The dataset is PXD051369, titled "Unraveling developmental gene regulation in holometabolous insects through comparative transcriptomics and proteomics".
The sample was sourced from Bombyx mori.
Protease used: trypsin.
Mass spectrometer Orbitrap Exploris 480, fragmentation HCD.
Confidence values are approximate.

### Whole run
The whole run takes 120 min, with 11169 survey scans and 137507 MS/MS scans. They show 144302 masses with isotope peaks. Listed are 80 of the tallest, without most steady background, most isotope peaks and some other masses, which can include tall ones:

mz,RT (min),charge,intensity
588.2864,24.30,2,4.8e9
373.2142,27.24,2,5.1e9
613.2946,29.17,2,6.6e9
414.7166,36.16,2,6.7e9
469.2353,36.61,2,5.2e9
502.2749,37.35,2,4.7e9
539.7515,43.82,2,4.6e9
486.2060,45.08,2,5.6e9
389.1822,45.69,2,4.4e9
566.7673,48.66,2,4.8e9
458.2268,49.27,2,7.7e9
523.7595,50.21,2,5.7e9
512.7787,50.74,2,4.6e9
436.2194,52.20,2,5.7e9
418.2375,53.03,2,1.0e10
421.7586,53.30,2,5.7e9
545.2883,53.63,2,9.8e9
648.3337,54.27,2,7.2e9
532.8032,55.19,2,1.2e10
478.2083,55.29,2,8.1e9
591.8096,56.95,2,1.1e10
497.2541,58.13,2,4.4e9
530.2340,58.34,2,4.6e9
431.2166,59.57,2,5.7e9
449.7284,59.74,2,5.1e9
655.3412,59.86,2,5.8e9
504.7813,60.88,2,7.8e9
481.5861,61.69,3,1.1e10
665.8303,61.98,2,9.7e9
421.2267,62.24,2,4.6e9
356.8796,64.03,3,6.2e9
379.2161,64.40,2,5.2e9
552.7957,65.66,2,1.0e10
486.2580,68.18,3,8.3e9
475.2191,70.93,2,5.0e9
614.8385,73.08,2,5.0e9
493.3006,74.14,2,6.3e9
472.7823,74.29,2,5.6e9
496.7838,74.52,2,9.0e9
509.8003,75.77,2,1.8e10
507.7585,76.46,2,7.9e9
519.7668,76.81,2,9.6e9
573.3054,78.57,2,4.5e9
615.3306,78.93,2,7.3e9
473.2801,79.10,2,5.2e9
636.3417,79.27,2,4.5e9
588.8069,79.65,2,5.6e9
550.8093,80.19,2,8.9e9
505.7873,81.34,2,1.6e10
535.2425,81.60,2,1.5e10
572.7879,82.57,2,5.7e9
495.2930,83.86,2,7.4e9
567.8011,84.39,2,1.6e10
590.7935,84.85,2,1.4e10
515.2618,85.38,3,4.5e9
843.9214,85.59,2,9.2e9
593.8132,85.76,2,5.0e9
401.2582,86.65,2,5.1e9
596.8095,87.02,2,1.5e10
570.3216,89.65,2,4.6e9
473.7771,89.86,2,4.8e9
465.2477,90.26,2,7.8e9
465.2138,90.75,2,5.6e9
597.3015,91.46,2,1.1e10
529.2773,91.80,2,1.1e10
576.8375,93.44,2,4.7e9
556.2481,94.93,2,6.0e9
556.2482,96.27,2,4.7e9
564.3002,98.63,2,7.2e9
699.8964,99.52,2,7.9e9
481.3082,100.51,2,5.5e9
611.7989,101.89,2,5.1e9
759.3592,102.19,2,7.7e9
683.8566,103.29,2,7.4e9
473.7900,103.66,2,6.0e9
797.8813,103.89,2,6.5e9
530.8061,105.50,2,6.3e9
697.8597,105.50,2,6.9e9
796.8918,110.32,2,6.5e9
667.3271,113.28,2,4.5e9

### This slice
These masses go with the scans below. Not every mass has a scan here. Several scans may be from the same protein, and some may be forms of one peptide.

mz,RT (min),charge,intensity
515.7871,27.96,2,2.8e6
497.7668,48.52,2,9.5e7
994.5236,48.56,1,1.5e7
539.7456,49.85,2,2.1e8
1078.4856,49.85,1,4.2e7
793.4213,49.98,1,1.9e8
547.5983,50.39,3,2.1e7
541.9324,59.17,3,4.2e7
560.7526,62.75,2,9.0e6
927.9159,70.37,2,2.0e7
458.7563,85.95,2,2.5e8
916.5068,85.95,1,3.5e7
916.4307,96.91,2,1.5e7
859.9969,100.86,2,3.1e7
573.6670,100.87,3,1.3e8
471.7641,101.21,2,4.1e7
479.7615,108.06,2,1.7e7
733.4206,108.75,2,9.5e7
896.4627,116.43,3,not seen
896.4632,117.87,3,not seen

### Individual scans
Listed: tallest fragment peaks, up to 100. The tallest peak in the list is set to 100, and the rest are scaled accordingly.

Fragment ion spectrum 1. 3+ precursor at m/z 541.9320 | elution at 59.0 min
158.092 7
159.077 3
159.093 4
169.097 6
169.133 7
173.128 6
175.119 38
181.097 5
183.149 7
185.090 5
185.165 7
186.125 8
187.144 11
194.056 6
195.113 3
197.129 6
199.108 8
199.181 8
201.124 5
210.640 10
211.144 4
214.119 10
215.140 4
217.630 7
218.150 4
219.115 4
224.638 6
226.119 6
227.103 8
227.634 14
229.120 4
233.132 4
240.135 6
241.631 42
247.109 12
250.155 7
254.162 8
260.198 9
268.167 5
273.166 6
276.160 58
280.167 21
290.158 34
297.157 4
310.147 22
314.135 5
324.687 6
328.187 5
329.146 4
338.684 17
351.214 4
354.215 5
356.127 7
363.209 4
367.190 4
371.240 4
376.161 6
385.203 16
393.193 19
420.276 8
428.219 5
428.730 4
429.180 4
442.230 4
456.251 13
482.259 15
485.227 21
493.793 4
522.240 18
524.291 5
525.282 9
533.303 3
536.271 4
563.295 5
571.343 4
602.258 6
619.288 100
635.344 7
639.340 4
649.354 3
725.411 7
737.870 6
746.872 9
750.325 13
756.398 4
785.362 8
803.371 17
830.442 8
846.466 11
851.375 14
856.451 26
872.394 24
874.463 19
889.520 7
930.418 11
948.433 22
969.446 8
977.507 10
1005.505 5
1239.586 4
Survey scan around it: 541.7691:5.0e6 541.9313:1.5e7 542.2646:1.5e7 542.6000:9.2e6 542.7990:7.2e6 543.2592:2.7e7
Marked peaks: 175.119 [y1 +R], 393.193 [y3 +SM], 522.240 [y4 +E], 619.288 [y5 +P], 310.147 [y5++], 750.325 [y6 +M], 851.375 [y7 +T], 948.433 [y8 +P], 1239.586 [y11 +PPP], 746.872 [y13++ +PR], 385.203 [b3 +MPR], 482.259 [b4 +P], 241.631 [b4++], 290.158 [b5++ +P], 338.684 [b6++ +P], 874.463 [b8 +PT], 1005.505 [b9 +M], 158.092 [y1-NH3], 376.161 [y3-NH3], 602.258 [y5-NH3], 930.418 [y8-H2O], 737.870 [y13-H2O++], 367.190 [b3-H2O], 756.398 [b7-NH3], 856.451 [b8-H2O], 428.730 [b8-H2O++], 846.466 [a8], 977.507 [a9], 181.097 [internal PT-H2O], 195.113 [internal PP], 199.108 [internal PT], 227.103 [internal PE], 254.162 [internal PR], 314.135 [internal PES], 351.214 [internal PRP]
Proposed sequence: MPRPPPPTMPESMR
Est. probability: 99%

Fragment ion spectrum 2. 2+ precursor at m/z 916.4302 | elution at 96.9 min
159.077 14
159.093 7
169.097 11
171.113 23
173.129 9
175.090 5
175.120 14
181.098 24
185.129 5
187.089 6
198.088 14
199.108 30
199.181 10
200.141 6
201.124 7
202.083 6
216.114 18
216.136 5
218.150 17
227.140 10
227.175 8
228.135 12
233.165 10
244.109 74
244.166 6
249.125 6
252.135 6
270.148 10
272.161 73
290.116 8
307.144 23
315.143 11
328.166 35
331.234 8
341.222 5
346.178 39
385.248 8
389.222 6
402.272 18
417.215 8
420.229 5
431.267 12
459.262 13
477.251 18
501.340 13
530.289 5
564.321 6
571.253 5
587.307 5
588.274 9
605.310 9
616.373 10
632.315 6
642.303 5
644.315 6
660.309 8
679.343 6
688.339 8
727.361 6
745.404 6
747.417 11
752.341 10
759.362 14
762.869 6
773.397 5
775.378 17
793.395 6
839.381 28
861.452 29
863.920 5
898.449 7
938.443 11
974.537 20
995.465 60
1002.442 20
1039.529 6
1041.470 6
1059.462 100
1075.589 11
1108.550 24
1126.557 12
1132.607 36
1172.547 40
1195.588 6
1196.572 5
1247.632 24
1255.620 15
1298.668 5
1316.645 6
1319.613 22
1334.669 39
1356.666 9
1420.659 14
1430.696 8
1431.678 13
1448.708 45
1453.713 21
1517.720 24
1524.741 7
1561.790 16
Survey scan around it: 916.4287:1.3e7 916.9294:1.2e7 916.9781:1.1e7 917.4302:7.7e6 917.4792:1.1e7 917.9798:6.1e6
Marked peaks: 307.144 [y2 +C[Carbamidomethyl]K], 420.229 [y3 +L], 477.251 [y4 +G], 605.310 [y5 +Q], 752.341 [y6 +M[Oxidation]], 839.381 [y7 +S], 1002.442 [y8 +Y], 1059.462 [y9 +G], 1172.547 [y10 +I], 1319.613 [y11 +F], 1420.659 [y12 +T], 1517.720 [y13 +P], 759.362 [y13++], 244.109 [b2 +GW], 315.143 [b3 +A], 660.309 [b6 +PTF], 773.397 [b7 +I], 290.116 [y2-NH3], 588.274 [y5-NH3], 775.378 [y7-CH4SO], 938.443 [y8-CH4SO], 995.465 [y9-CH4SO], 1108.550 [y10-CH4SO], 1255.620 [y11-CH4SO], 1356.666 [y12-CH4SO], 1453.713 [y13-CH4SO], 727.361 [y13-CH4SO++], 642.303 [b6-H2O], 216.114 [a2], 745.404 [a7], 252.135 [internal APT-H2O], 270.148 [internal APT], 328.166 [internal PTF-H2O], 346.178 [internal PTF], 417.215 [internal APTF], 459.262 [internal PTFI], 679.343 [internal PTFIGY], 159.093 [Imm-W]
Proposed sequence: GWAPTFIGYSM[Oxidation]QGLC[Carbamidomethyl]K
Est. probability: 99%
Further peaks fit a co-eluting peptide: SAILNSDGTLNMDVALAK (2+), giving 159.077 [b2], 218.150 [y2], 272.161 [b3], 331.234 [y3], 385.248 [b4], 402.272 [y4], 501.340 [y5], 861.452 [y8], 974.537 [y9], 1075.589 [y10], 1132.607 [y11], 1247.632 [y12], 1334.669 [y13], 1431.678 [b14], 1448.708 [y14], 1561.790 [y15]

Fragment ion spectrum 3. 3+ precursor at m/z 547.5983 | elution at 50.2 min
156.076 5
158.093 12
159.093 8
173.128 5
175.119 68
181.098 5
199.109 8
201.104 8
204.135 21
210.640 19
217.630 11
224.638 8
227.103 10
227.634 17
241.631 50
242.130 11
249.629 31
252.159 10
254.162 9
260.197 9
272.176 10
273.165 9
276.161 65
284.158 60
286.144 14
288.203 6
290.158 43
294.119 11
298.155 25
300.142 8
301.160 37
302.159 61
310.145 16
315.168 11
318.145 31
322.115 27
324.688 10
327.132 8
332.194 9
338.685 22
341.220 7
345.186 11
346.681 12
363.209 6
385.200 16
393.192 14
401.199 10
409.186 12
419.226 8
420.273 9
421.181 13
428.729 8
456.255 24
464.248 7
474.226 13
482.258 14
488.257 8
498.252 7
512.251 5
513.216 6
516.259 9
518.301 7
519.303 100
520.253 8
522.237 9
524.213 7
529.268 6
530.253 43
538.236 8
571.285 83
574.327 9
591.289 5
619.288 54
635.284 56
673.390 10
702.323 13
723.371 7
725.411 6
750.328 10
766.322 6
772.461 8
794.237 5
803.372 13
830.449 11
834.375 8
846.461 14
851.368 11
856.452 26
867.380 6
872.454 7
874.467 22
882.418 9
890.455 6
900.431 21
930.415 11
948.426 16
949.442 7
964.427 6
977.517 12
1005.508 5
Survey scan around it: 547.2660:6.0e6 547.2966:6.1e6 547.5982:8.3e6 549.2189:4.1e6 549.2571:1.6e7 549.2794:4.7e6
Marked peaks: 175.119 [y1 +R], 393.192 [y3 +SM], 522.237 [y4 +E], 619.288 [y5 +P], 310.145 [y5++], 766.322 [y6 +M[Oxidation]], 867.380 [y7 +T], 964.427 [y8 +P], 385.200 [b3 +MPR], 482.258 [b4 +P], 241.631 [b4++], 290.158 [b5++ +P], 338.685 [b6++ +P], 874.467 [b8 +PT], 158.093 [y1-NH3], 702.323 [y6-CH4SO], 803.372 [y7-CH4SO], 900.431 [y8-CH4SO], 464.248 [b4-H2O], 856.452 [b8-H2O], 428.729 [b8-H2O++], 201.104 [a2]
Proposed sequence: MPRPPPPTM[Oxidation]PESMR via the M+1 peak
Est. probability: 40%
Could also be: M[Oxidation]PRPPPPTMPESMR via the M+1 peak [25%]; MPRPPPPTMPESM[Oxidation]R via the M+1 peak [15%]; MPRPPPPTMP[Oxidation]ESMR via the M+1 peak [10%]

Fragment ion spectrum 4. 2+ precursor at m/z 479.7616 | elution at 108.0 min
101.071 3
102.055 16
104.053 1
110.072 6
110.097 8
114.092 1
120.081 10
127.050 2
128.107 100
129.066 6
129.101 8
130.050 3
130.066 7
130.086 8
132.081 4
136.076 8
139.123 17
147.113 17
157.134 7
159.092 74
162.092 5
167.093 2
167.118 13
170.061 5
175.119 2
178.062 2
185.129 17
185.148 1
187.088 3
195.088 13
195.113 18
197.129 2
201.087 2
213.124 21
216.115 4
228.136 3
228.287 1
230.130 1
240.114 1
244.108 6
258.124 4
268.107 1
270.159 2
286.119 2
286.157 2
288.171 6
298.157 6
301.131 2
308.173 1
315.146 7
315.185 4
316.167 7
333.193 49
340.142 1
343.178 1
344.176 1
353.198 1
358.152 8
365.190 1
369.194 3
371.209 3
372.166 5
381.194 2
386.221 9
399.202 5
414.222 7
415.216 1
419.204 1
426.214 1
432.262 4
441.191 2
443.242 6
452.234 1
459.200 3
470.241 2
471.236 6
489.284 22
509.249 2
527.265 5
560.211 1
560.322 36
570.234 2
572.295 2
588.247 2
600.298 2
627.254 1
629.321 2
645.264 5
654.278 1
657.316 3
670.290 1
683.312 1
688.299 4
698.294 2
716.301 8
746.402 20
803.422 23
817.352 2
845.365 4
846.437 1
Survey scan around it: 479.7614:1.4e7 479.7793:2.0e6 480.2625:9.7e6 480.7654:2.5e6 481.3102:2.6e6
Marked peaks: 147.113 [y1 +K], 333.193 [y2 +W], 432.262 [y3 +V], 489.284 [y4 +G], 560.322 [y5 +A], 746.402 [y6 +W], 803.422 [y7 +G], 213.124 [b2 +[Acetyl]-LG], 399.202 [b3 +W], 470.241 [b4 +A], 527.265 [b5 +G], 130.086 [y1-NH3], 315.185 [y2-H2O], 316.167 [y2-NH3], 365.190 [y6-NH3++], 195.113 [b2-H2O], 381.194 [b3-H2O], 452.234 [b4-H2O], 509.249 [b5-H2O], 128.107 [a1], 185.129 [a2], 371.209 [a3], 101.071 [internal AG-CO], 129.066 [internal AG], 216.115 [internal GW-CO], 228.136 [internal AGV], 230.130 [internal WA-CO], 244.108 [internal GW], 258.124 [internal WA], 286.157 [internal VW], 315.146 [internal GWA], 343.178 [internal GVW], 372.166 [internal GWAG], 159.092 [Imm-W]
Proposed sequence: [Acetyl]-LGWAGVWK
Est. probability: 85%

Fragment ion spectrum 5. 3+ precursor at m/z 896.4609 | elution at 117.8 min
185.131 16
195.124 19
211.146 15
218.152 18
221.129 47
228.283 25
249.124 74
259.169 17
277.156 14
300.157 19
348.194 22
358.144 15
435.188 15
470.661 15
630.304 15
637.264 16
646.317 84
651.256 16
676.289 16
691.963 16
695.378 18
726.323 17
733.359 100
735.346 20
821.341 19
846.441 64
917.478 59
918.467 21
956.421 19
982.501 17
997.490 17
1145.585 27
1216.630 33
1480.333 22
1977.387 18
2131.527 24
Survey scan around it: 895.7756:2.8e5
Marked peaks: 218.152 [y2 +AK], 646.317 [y6], 733.359 [y7 +S], 846.441 [y8 +L], 917.478 [y9 +A], 1145.585 [y11 +DI], 1216.630 [y12 +A], 249.124 [b2 +TF], 348.194 [b3 +V], 695.378 [b6 +YLA], 221.129 [a2], 185.131 [internal LA], 277.156 [internal YL], 300.157 [internal IAD], 358.144 [internal PME], 435.188 [internal SAEF]
Proposed sequence: TFVYLAASASAEFIADIALSPMEAAK
Est. probability: 90%

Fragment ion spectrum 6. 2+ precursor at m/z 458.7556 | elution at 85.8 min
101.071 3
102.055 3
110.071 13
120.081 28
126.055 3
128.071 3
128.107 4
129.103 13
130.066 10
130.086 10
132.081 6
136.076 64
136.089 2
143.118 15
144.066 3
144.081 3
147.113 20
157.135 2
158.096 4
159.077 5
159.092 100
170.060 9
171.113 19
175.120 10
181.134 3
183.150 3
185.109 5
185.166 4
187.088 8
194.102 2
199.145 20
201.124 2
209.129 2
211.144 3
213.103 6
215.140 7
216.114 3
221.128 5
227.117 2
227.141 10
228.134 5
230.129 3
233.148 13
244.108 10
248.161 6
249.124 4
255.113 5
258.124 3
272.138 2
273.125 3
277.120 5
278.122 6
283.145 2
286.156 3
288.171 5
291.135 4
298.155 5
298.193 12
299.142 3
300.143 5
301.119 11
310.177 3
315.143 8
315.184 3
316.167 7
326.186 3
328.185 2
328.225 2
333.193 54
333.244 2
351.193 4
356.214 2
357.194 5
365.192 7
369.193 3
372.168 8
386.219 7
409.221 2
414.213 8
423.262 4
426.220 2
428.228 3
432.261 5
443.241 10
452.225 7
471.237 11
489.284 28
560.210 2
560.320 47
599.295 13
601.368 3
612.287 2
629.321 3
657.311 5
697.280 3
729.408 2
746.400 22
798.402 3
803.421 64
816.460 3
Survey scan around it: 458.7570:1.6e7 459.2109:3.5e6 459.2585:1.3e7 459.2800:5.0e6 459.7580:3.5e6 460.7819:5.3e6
Relative to scan 4, the neutral mass is about 42.01 Da lighter. Recurring here: that scan's y1, y2, y3, y4, y5, y6 and y7. Shifted by that mass: that scan's b2 to 171.113, b3 to 357.194, b4 to 428.228.
Marked peaks: 147.113 [y1 +K], 333.193 [y2 +W], 432.261 [y3 +V], 489.284 [y4 +G], 560.320 [y5 +A], 746.400 [y6 +W], 803.421 [y7 +G], 171.113 [b2 +LG], 357.194 [b3 +W], 428.228 [b4 +A], 129.103 [y1-H2O], 130.086 [y1-NH3], 315.184 [y2-H2O], 316.167 [y2-NH3], 365.192 [y6-NH3++], 143.118 [a2], 216.114 [internal GW-CO], 228.134 [internal AGV], 230.129 [internal WA-CO], 244.108 [internal GW], 258.124 [internal WA], 286.156 [internal VW], 372.168 [internal GWAG], 414.213 [internal WAGV], 159.092 [Imm-W]
Proposed sequence: LGWAGVWK
Est. probability: 99%

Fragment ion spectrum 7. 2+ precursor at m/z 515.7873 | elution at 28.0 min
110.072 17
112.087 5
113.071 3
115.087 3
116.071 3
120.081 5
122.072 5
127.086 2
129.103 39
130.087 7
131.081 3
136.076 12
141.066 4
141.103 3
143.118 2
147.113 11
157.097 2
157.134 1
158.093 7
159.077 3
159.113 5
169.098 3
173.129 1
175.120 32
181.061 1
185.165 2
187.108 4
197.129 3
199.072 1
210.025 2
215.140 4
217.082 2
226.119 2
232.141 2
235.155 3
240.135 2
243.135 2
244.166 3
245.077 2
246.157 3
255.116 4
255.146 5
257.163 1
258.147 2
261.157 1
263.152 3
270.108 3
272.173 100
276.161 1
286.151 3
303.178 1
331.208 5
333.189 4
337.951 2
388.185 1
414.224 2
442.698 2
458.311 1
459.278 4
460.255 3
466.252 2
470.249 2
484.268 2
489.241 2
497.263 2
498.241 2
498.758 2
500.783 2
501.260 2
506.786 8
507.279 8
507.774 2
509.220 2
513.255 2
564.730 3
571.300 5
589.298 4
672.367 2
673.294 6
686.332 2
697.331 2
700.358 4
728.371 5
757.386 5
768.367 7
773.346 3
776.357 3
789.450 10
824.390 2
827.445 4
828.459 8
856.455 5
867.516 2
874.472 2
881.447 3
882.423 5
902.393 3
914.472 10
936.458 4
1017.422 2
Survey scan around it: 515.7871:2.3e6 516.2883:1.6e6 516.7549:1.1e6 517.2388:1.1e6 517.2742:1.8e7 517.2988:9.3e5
Marked peaks: 175.120 [y1 +R], 331.208 [y3 +GV], 460.255 [y4 +E], 589.298 [y5 +E], 466.252 [y8++ +SVR], 187.108 [b2 +VS], 700.358 [b6], 757.386 [b7 +G], 856.455 [b8 +V], 158.093 [y1-NH3], 257.163 [y2-NH3], 286.151 [y5-H2O++], 728.371 [y6-NH3], 827.445 [y7-NH3], 414.224 [y7-NH3++], 914.472 [y8-NH3], 169.098 [b2-H2O], 159.113 [a2], 672.367 [a6], 828.459 [a8], 506.786 [precursor-H2O++], 507.279 [precursor-NH3++], 112.087 [Imm-R-NH3]
Proposed sequence: VSVREEGVR
Est. probability: 95%

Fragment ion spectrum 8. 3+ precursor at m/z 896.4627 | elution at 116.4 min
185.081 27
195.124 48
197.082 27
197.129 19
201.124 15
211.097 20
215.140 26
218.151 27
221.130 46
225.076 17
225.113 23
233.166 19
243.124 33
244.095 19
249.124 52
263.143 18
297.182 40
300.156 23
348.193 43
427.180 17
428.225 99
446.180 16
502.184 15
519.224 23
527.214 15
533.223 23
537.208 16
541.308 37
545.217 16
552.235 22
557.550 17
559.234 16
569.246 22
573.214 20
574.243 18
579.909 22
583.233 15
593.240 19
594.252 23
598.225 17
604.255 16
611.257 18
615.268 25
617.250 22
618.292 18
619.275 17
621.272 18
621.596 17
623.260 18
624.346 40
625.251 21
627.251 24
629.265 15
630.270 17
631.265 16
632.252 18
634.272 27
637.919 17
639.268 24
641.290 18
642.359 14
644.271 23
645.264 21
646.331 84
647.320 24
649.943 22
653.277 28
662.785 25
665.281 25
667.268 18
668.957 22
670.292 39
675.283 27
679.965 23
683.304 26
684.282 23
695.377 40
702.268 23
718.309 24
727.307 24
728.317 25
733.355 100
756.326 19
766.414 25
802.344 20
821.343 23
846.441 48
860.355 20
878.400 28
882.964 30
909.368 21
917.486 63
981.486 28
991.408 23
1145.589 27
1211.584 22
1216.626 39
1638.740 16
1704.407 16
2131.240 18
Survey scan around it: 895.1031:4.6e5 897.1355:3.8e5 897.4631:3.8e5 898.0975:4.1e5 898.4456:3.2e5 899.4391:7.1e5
Same precursor as scan 5. Recurring here: that scan's b6, y2, y6, y7, y8, y9, y11 and y12.
Marked peaks: 218.151 [y2 +AK], 646.331 [y6], 733.355 [y7 +S], 846.441 [y8 +L], 917.486 [y9 +A], 1145.589 [y11 +DI], 1216.626 [y12 +A], 249.124 [b2 +TF], 348.193 [b3 +V], 624.346 [b5 +YL], 695.377 [b6 +A], 766.414 [b7 +A], 1211.584 [b12], 201.124 [y2-NH3], 221.130 [a2], 300.156 [internal IAD]
Proposed sequence: TFVYLAASASAEFIADIALSPMEAAK
Est. probability: 99%

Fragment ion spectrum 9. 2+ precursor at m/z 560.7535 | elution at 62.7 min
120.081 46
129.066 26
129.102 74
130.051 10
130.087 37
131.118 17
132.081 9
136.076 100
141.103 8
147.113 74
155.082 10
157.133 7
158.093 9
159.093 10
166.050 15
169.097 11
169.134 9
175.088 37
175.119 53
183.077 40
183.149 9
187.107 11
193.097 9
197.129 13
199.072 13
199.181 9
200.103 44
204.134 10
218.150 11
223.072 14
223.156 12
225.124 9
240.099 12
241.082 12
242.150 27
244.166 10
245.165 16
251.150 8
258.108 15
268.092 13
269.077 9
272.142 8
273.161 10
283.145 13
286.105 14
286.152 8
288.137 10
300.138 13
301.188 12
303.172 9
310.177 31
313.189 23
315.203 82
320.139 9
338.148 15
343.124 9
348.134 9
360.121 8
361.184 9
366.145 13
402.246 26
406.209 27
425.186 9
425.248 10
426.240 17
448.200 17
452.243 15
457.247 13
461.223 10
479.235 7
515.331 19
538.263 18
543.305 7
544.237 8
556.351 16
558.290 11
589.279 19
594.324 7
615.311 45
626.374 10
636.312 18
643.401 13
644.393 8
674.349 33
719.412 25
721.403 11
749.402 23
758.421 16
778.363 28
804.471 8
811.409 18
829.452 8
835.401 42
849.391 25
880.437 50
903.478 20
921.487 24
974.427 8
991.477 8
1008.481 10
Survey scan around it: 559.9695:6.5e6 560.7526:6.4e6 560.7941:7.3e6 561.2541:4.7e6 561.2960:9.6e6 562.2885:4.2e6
Marked peaks: 147.113 [y1 +K], 310.177 [y2 +Y], 457.247 [y3 +F], 558.290 [y4 +T], 615.311 [y5 +G], 778.363 [y6 +Y], 835.401 [y7 +G], 286.105 [b2 +[Acetyl]-NE], 343.124 [b3 +G], 129.102 [y1-H2O], 130.087 [y1-NH3], 268.092 [b2-H2O], 269.077 [b2-NH3], 129.066 [a1], 258.108 [a2], 120.081 [Imm-F], 136.076 [Imm-Y]
Proposed sequence: [Acetyl]-NEGYGTFYK
Est. probability: 70%

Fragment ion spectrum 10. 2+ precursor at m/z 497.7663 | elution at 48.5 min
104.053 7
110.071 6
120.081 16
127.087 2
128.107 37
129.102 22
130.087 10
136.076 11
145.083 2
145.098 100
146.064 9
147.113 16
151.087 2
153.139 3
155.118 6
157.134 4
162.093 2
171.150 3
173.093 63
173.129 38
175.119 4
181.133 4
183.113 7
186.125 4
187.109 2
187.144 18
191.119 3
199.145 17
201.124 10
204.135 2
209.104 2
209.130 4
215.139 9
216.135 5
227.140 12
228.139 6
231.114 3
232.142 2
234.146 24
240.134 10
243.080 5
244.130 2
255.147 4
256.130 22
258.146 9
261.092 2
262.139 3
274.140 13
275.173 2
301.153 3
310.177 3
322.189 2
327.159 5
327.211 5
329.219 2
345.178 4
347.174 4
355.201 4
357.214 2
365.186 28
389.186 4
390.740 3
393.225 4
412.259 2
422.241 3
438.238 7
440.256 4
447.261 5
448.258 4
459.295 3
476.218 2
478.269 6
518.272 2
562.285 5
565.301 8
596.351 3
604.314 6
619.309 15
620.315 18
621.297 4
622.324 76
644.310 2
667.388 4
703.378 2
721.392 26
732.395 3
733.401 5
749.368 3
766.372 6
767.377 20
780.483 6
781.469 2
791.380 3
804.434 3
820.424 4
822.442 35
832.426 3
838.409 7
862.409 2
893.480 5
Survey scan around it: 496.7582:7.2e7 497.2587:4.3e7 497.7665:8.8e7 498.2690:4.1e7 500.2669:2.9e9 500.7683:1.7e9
Marked peaks: 147.113 [y1 +K], 234.146 [y2 +S], 365.186 [y3 +M], 478.269 [y4 +I], 565.301 [y5 +S], 622.324 [y6 +G], 721.392 [y7 +V], 822.442 [y8 +T], 893.480 [y9 +A], 173.093 [b2 +TA], 274.140 [b3 +T], 129.102 [y1-H2O], 130.087 [y1-NH3], 216.135 [y2-H2O], 347.174 [y3-H2O], 604.314 [y6-H2O], 703.378 [y7-H2O], 804.434 [y8-H2O], 438.238 [y9-H2O++], 256.130 [b3-H2O], 355.201 [b4-H2O], 145.098 [a2], 173.129 [internal TV-CO], 183.113 [internal TV-H2O], 201.124 [internal TV], 240.134 [internal TVG-H2O], 244.130 [internal VGS], 258.146 [internal TVG], 345.178 [internal TVGS], 357.214 [internal VGSI], 389.186 [internal GSIM], 104.053 [Imm-M]
Proposed sequence: TATVGSIMSK
Est. probability: 99%
Further peaks fit a co-eluting peptide: TLLAHAIAGK (2+), giving 204.135 [y2], 215.139 [b2], 275.173 [y3], 459.295 [y5], 596.351 [y6], 667.388 [y7]

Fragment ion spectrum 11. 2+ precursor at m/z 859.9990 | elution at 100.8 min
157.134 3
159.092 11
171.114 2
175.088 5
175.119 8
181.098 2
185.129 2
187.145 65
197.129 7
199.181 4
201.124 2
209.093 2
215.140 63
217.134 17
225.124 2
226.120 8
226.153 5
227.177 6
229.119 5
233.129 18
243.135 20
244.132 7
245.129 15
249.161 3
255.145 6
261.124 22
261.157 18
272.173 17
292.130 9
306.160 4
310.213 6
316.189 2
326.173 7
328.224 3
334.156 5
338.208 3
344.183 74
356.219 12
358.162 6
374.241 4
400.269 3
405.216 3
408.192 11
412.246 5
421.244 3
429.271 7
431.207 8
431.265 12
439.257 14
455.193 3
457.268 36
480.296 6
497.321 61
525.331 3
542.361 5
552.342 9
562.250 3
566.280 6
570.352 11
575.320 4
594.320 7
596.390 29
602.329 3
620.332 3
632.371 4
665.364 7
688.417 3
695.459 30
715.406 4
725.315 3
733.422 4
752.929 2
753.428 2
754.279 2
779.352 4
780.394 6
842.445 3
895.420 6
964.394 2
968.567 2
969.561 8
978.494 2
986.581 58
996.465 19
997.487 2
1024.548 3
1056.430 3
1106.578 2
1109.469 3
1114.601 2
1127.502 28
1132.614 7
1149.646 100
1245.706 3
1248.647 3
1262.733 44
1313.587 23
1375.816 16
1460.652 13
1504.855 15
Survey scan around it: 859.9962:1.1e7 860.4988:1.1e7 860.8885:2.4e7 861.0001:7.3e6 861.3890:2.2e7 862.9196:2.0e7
Marked peaks: 175.119 [y1 +R], 272.173 [y2 +P], 400.269 [y3 +K], 497.321 [y4 +P], 596.390 [y5 +V], 695.459 [y6 +V], 986.581 [y8 +QY], 1149.646 [y9 +Y], 1262.733 [y10 +L], 1375.816 [y11 +L], 688.417 [y11++], 1504.855 [y12 +E], 752.929 [y12++], 215.140 [b2 +TL], 344.183 [b3 +E], 457.268 [b4 +L], 570.352 [b5 +L], 733.422 [b6 +Y], 1024.548 [b8 +QY], 255.145 [y2-NH3], 480.296 [y4-NH3], 969.561 [y8-NH3], 1132.614 [y9-NH3], 1245.706 [y10-NH3], 197.129 [b2-H2O], 326.173 [b3-H2O], 439.257 [b4-H2O], 552.342 [b5-H2O], 715.406 [b6-H2O], 1106.578 [b9-NH3], 187.145 [a2], 316.189 [a3], 429.271 [a4], 199.181 [internal LL-CO], 225.124 [internal LE-H2O], 227.177 [internal LL], 243.135 [internal LE], 292.130 [internal YQ], 338.208 [internal LEL-H2O], 356.219 [internal LEL], 405.216 [internal LYQ], 455.193 [internal YQY], 753.428 [y12++ 13C]
Proposed sequence: TLELLYQYVVPKPR
Est. probability: 99%

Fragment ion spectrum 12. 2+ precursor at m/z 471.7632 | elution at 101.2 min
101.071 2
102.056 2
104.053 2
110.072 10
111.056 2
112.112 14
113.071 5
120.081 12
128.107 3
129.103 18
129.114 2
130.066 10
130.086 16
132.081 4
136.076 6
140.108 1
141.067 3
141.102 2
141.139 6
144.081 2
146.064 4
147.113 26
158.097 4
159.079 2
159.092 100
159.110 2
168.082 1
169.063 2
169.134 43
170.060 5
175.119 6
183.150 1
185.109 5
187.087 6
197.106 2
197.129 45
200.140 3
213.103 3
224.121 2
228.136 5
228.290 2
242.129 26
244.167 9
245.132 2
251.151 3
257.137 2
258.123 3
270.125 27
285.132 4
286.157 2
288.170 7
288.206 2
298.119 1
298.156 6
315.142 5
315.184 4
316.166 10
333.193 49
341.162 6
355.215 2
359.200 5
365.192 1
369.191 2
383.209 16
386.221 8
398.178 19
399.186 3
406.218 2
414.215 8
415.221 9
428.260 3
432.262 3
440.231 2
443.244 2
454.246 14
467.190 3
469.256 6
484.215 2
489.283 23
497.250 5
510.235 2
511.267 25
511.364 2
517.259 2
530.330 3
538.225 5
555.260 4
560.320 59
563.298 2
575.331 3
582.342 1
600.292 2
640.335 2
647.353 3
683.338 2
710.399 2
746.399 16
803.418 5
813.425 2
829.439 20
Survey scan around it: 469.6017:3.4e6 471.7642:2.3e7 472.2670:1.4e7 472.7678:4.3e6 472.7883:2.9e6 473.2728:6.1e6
Compared with scan 6, the neutral mass is about 26.02 Da heavier. Shared peaks include that scan's y1, y2, y3, y4, y5, y6 and y7. Moved by the same mass: that scan's b2 to 197.129, b3 to 383.209, b4 to 454.246.
Marked peaks: 147.113 [y1 +K], 333.193 [y2 +W], 432.262 [y3 +V], 489.283 [y4 +G], 560.320 [y5 +A], 746.399 [y6 +W], 803.418 [y7 +G], 140.108 [b1 +[Delta:H(2)C(2)]-L], 197.129 [b2 +G], 383.209 [b3 +W], 454.246 [b4 +A], 511.267 [b5 +G], 129.103 [y1-H2O], 130.086 [y1-NH3], 315.184 [y2-H2O], 316.166 [y2-NH3], 112.112 [a1], 169.134 [a2], 355.215 [a3], 228.136 [internal AGV], 258.123 [internal WA], 286.157 [internal VW], 414.215 [internal WAGV], 159.092 [Imm-W]
Proposed sequence: [Delta:H(2)C(2)]-LGWAGVWK
Est. probability: 90%

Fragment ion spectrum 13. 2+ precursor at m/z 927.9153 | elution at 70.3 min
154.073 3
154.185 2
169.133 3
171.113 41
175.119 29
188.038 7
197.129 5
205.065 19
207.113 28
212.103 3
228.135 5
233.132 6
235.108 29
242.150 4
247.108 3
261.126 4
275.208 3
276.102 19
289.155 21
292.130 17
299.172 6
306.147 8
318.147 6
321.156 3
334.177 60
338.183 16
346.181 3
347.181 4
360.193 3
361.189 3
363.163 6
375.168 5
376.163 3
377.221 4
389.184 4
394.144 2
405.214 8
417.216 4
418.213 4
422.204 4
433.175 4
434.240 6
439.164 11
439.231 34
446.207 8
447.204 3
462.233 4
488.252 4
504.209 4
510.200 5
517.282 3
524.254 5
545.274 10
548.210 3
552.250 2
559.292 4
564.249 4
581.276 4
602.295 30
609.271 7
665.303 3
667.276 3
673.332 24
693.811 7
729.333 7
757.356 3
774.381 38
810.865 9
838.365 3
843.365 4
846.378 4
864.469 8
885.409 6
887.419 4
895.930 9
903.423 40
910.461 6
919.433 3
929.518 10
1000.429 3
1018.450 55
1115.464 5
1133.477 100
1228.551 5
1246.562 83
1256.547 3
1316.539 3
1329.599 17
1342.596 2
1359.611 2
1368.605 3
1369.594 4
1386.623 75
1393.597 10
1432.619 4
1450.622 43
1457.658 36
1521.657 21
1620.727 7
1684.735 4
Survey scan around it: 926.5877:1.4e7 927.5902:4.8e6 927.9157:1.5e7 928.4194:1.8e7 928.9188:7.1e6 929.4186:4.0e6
Marked peaks: 175.119 [y1 +R], 338.183 [y2 +Y], 439.231 [y3 +T], 602.295 [y4 +Y], 673.332 [y5 +A], 774.381 [y6 +T], 903.423 [y7 +E], 1018.450 [y8 +D], 1133.477 [y9 +D], 1246.562 [y10 +L], 1393.597 [y11 +M[Oxidation]], 1450.622 [y12 +G], 1521.657 [y13 +A], 171.113 [b2 +VA], 334.177 [b3 +Y], 405.214 [b4 +A], 462.233 [b5 +G], 609.271 [b6 +M[Oxidation]], 321.156 [y2-NH3], 422.204 [y3-NH3], 757.356 [y6-NH3], 885.409 [y7-H2O], 1115.464 [y9-H2O], 1228.551 [y10-H2O], 1329.599 [y11-CH4SO], 1386.623 [y12-CH4SO], 1432.619 [y12-H2O], 1457.658 [y13-CH4SO], 1620.727 [y14-CH4SO], 545.274 [b6-CH4SO], 377.221 [a4], 434.240 [a5], 581.276 [a6], 205.065 [internal GM[Oxidation]], 207.113 [internal AY-CO], 233.132 [internal M[Oxidation]L-CO], 235.108 [internal AY], 261.126 [internal M[Oxidation]L], 276.102 [internal AGM[Oxidation]], 292.130 [internal YAG], 306.147 [internal AYA], 318.147 [internal GM[Oxidation]L], 389.184 [internal AGM[Oxidation]L], 433.175 [internal GM[Oxidation]LD], 439.164 [internal YAGM[Oxidation]]
Proposed sequence: VAYAGM[Oxidation]LDDETAYTYR
Est. probability: 99%

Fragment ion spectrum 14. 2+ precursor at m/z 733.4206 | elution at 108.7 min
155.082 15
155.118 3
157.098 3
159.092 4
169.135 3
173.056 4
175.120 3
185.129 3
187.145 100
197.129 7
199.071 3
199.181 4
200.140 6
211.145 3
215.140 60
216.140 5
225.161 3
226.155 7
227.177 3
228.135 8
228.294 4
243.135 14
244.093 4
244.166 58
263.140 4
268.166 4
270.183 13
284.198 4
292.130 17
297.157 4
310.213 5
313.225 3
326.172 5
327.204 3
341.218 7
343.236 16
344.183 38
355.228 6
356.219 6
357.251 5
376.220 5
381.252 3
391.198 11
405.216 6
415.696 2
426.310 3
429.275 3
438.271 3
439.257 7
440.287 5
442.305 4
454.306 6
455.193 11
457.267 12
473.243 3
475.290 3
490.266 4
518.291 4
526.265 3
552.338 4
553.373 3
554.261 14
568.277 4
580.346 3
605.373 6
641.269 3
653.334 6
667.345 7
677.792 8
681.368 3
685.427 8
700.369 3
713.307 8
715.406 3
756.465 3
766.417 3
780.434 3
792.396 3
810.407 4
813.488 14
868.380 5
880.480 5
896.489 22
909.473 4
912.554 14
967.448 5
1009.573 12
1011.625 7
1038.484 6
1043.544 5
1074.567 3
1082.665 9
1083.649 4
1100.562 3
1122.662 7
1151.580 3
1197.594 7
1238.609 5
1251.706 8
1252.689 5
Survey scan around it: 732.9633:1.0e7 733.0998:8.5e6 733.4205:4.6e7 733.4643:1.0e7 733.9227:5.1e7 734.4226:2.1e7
Against scan 11, the neutral mass is about 253.16 Da lighter. The peaks in common include scan 11's b2, b3 and b4. Moved by the same mass: that scan's y4 to 244.166 (y2 here), y5 to 343.236 (y3 here), y6 to 442.305 (y4 here), y9 to 896.489 (y7 here), y10 to 1009.573 (y8 here).
Marked peaks: 244.166 [y2 +PK], 343.236 [y3 +V], 442.305 [y4 +V], 605.373 [y5 +Y], 896.489 [y7 +YQ], 1009.573 [y8 +L], 1122.662 [y9 +L], 1251.706 [y10 +E], 215.140 [b2 +TL], 344.183 [b3 +E], 457.267 [b4 +L], 226.155 [y2-H2O], 197.129 [b2-H2O], 326.172 [b3-H2O], 439.257 [b4-H2O], 552.338 [b5-H2O], 715.406 [b6-H2O], 187.145 [a2], 429.275 [a4], 199.181 [internal LL-CO], 227.177 [internal LL], 243.135 [internal LE], 263.140 [internal YV], 292.130 [internal YQ], 356.219 [internal LEL], 391.198 [internal QYV], 405.216 [internal LYQ], 455.193 [internal YQY], 490.266 [internal QYVV], 554.261 [internal YQYV], 568.277 [internal LYQY]
Proposed sequence: TLELLYQYVVPK
Est. probability: 99%

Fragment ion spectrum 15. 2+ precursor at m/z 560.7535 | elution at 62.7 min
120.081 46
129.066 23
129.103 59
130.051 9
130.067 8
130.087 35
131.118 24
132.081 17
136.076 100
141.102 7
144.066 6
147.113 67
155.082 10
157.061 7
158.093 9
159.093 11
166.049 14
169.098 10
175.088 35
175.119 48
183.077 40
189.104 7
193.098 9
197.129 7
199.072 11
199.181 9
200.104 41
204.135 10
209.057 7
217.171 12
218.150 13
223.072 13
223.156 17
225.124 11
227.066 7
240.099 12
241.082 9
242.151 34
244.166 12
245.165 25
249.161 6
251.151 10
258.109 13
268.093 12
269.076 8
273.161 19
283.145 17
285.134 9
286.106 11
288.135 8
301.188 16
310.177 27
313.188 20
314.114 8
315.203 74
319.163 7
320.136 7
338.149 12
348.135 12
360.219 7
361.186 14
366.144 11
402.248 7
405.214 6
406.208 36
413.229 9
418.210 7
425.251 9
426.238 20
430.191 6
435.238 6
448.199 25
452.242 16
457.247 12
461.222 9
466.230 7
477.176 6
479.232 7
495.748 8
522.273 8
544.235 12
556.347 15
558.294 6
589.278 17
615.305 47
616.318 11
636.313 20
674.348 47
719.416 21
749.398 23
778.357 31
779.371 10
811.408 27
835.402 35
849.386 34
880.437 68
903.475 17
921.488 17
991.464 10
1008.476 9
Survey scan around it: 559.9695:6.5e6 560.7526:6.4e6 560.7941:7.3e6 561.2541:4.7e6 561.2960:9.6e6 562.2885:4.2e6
Marked peaks: 147.113 [y1 +K], 310.177 [y2 +Y], 457.247 [y3 +F], 558.294 [y4 +T], 835.402 [y7 +GYG], 418.210 [y7++], 157.061 [b1 +[Acetyl]-N], 286.106 [b2 +E], 129.103 [y1-H2O], 130.087 [y1-NH3], 268.093 [b2-H2O], 269.076 [b2-NH3], 129.066 [a1], 258.109 [a2], 120.081 [Imm-F], 136.076 [Imm-Y]
Proposed sequence: [Acetyl]-NEGYGTFYK
Est. probability: 85%

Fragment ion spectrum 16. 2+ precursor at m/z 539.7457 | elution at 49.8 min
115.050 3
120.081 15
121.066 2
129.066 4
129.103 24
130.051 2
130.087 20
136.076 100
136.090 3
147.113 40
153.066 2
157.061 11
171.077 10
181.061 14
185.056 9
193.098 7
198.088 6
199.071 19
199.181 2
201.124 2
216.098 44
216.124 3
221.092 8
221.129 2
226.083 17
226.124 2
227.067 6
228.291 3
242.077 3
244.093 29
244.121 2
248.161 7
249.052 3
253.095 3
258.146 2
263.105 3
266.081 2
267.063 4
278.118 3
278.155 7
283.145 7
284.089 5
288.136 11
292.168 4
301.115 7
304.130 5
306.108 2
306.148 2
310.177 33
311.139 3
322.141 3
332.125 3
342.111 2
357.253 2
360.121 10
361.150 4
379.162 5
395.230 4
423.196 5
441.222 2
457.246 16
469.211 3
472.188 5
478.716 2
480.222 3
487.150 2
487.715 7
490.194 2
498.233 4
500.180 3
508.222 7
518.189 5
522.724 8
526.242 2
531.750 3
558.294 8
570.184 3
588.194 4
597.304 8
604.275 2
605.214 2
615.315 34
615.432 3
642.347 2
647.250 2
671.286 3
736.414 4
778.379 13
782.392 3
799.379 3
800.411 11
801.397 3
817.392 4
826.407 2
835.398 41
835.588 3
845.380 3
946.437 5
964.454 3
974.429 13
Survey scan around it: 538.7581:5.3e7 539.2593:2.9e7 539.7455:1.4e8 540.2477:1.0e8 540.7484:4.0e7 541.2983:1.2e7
Relative to scan 15, this peptide measures about 42.02 Da lighter. The peaks in common include that scan's y1, y2, y3, y4 and y7. Moved by the same mass: scan 15's b2 to 244.093.
Marked peaks: 147.113 [y1 +K], 310.177 [y2 +Y], 457.246 [y3 +F], 558.294 [y4 +T], 615.315 [y5 +G], 778.379 [y6 +Y], 835.398 [y7 +G], 244.093 [b2 +NE], 301.115 [b3 +G], 129.103 [y1-H2O], 130.087 [y1-NH3], 292.168 [y2-H2O], 597.304 [y5-H2O], 817.392 [y7-H2O], 946.437 [y8-H2O], 226.083 [b2-H2O], 227.067 [b2-NH3], 284.089 [b3-NH3], 216.098 [a2], 193.098 [internal GY-CO], 221.092 [internal GY], 283.145 [internal FY-CO], 288.136 [internal GTF-H2O], 304.130 [internal YGT-H2O], 306.148 [internal GTF], 311.139 [internal FY], 322.141 [internal YGT], 379.162 [internal GYGT], 469.211 [internal YGTF], 120.081 [Imm-F], 136.076 [Imm-Y]
Proposed sequence: NEGYGTFYK
Est. probability: 99%

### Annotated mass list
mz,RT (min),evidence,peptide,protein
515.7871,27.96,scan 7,VSVREEGVR,"Phosphate carrier protein, mitochondrial (Q1HPL2)"
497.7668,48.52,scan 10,TATVGSIMSK,"Phosphate carrier protein, mitochondrial (Q1HPL2)"
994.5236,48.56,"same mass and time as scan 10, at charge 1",TATVGSIMSK,"Phosphate carrier protein, mitochondrial (Q1HPL2)"
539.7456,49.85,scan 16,NEGYGTFYK,"Phosphate carrier protein, mitochondrial (Q1HPL2)"
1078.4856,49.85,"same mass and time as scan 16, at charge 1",NEGYGTFYK,"Phosphate carrier protein, mitochondrial (Q1HPL2)"
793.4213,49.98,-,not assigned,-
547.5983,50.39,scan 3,MPRPPPPTM[Oxidation]PESMR via the M+1 peak (site uncertain),"Phosphate carrier protein, mitochondrial (Q1HPL2)"
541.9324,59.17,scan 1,MPRPPPPTMPESMR,"Phosphate carrier protein, mitochondrial (Q1HPL2)"
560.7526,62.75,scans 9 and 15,[Acetyl]-NEGYGTFYK,"Phosphate carrier protein, mitochondrial (Q1HPL2)"
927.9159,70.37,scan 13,VAYAGM[Oxidation]LDDETAYTYR,"Phosphate carrier protein, mitochondrial (Q1HPL2)"
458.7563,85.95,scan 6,LGWAGVWK,"Phosphate carrier protein, mitochondrial (Q1HPL2)"
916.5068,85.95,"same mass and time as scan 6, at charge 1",LGWAGVWK,"Phosphate carrier protein, mitochondrial (Q1HPL2)"
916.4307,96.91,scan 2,GWAPTFIGYSM[Oxidation]QGLC[Carbamidomethyl]K,"Phosphate carrier protein, mitochondrial (Q1HPL2)"
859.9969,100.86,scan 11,TLELLYQYVVPKPR,"Phosphate carrier protein, mitochondrial (Q1HPL2)"
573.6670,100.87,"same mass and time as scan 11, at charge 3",TLELLYQYVVPKPR,"Phosphate carrier protein, mitochondrial (Q1HPL2)"
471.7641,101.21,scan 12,[Delta:H(2)C(2)]-LGWAGVWK,"Phosphate carrier protein, mitochondrial (Q1HPL2)"
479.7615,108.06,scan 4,[Acetyl]-LGWAGVWK,"Phosphate carrier protein, mitochondrial (Q1HPL2)"
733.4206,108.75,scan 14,TLELLYQYVVPK,"Phosphate carrier protein, mitochondrial (Q1HPL2)"
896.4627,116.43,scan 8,TFVYLAASASAEFIADIALSPMEAAK,"Phosphate carrier protein, mitochondrial (Q1HPL2)"
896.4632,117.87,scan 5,TFVYLAASASAEFIADIALSPMEAAK,"Phosphate carrier protein, mitochondrial (Q1HPL2)"

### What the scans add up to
- Scans 1, 2, 3, 4, 5, 6, 7, 8, 10, 11, 12, 13, 14, 15 and 16: 10 peptides of Phosphate carrier protein, mitochondrial (733022, Q1HPL2). These scans cover residues 101-109, 114-129, 138-179, 202-210, 233-246, 288-305 and 334-347 of its 358 residues. Scan 9 may belong here too.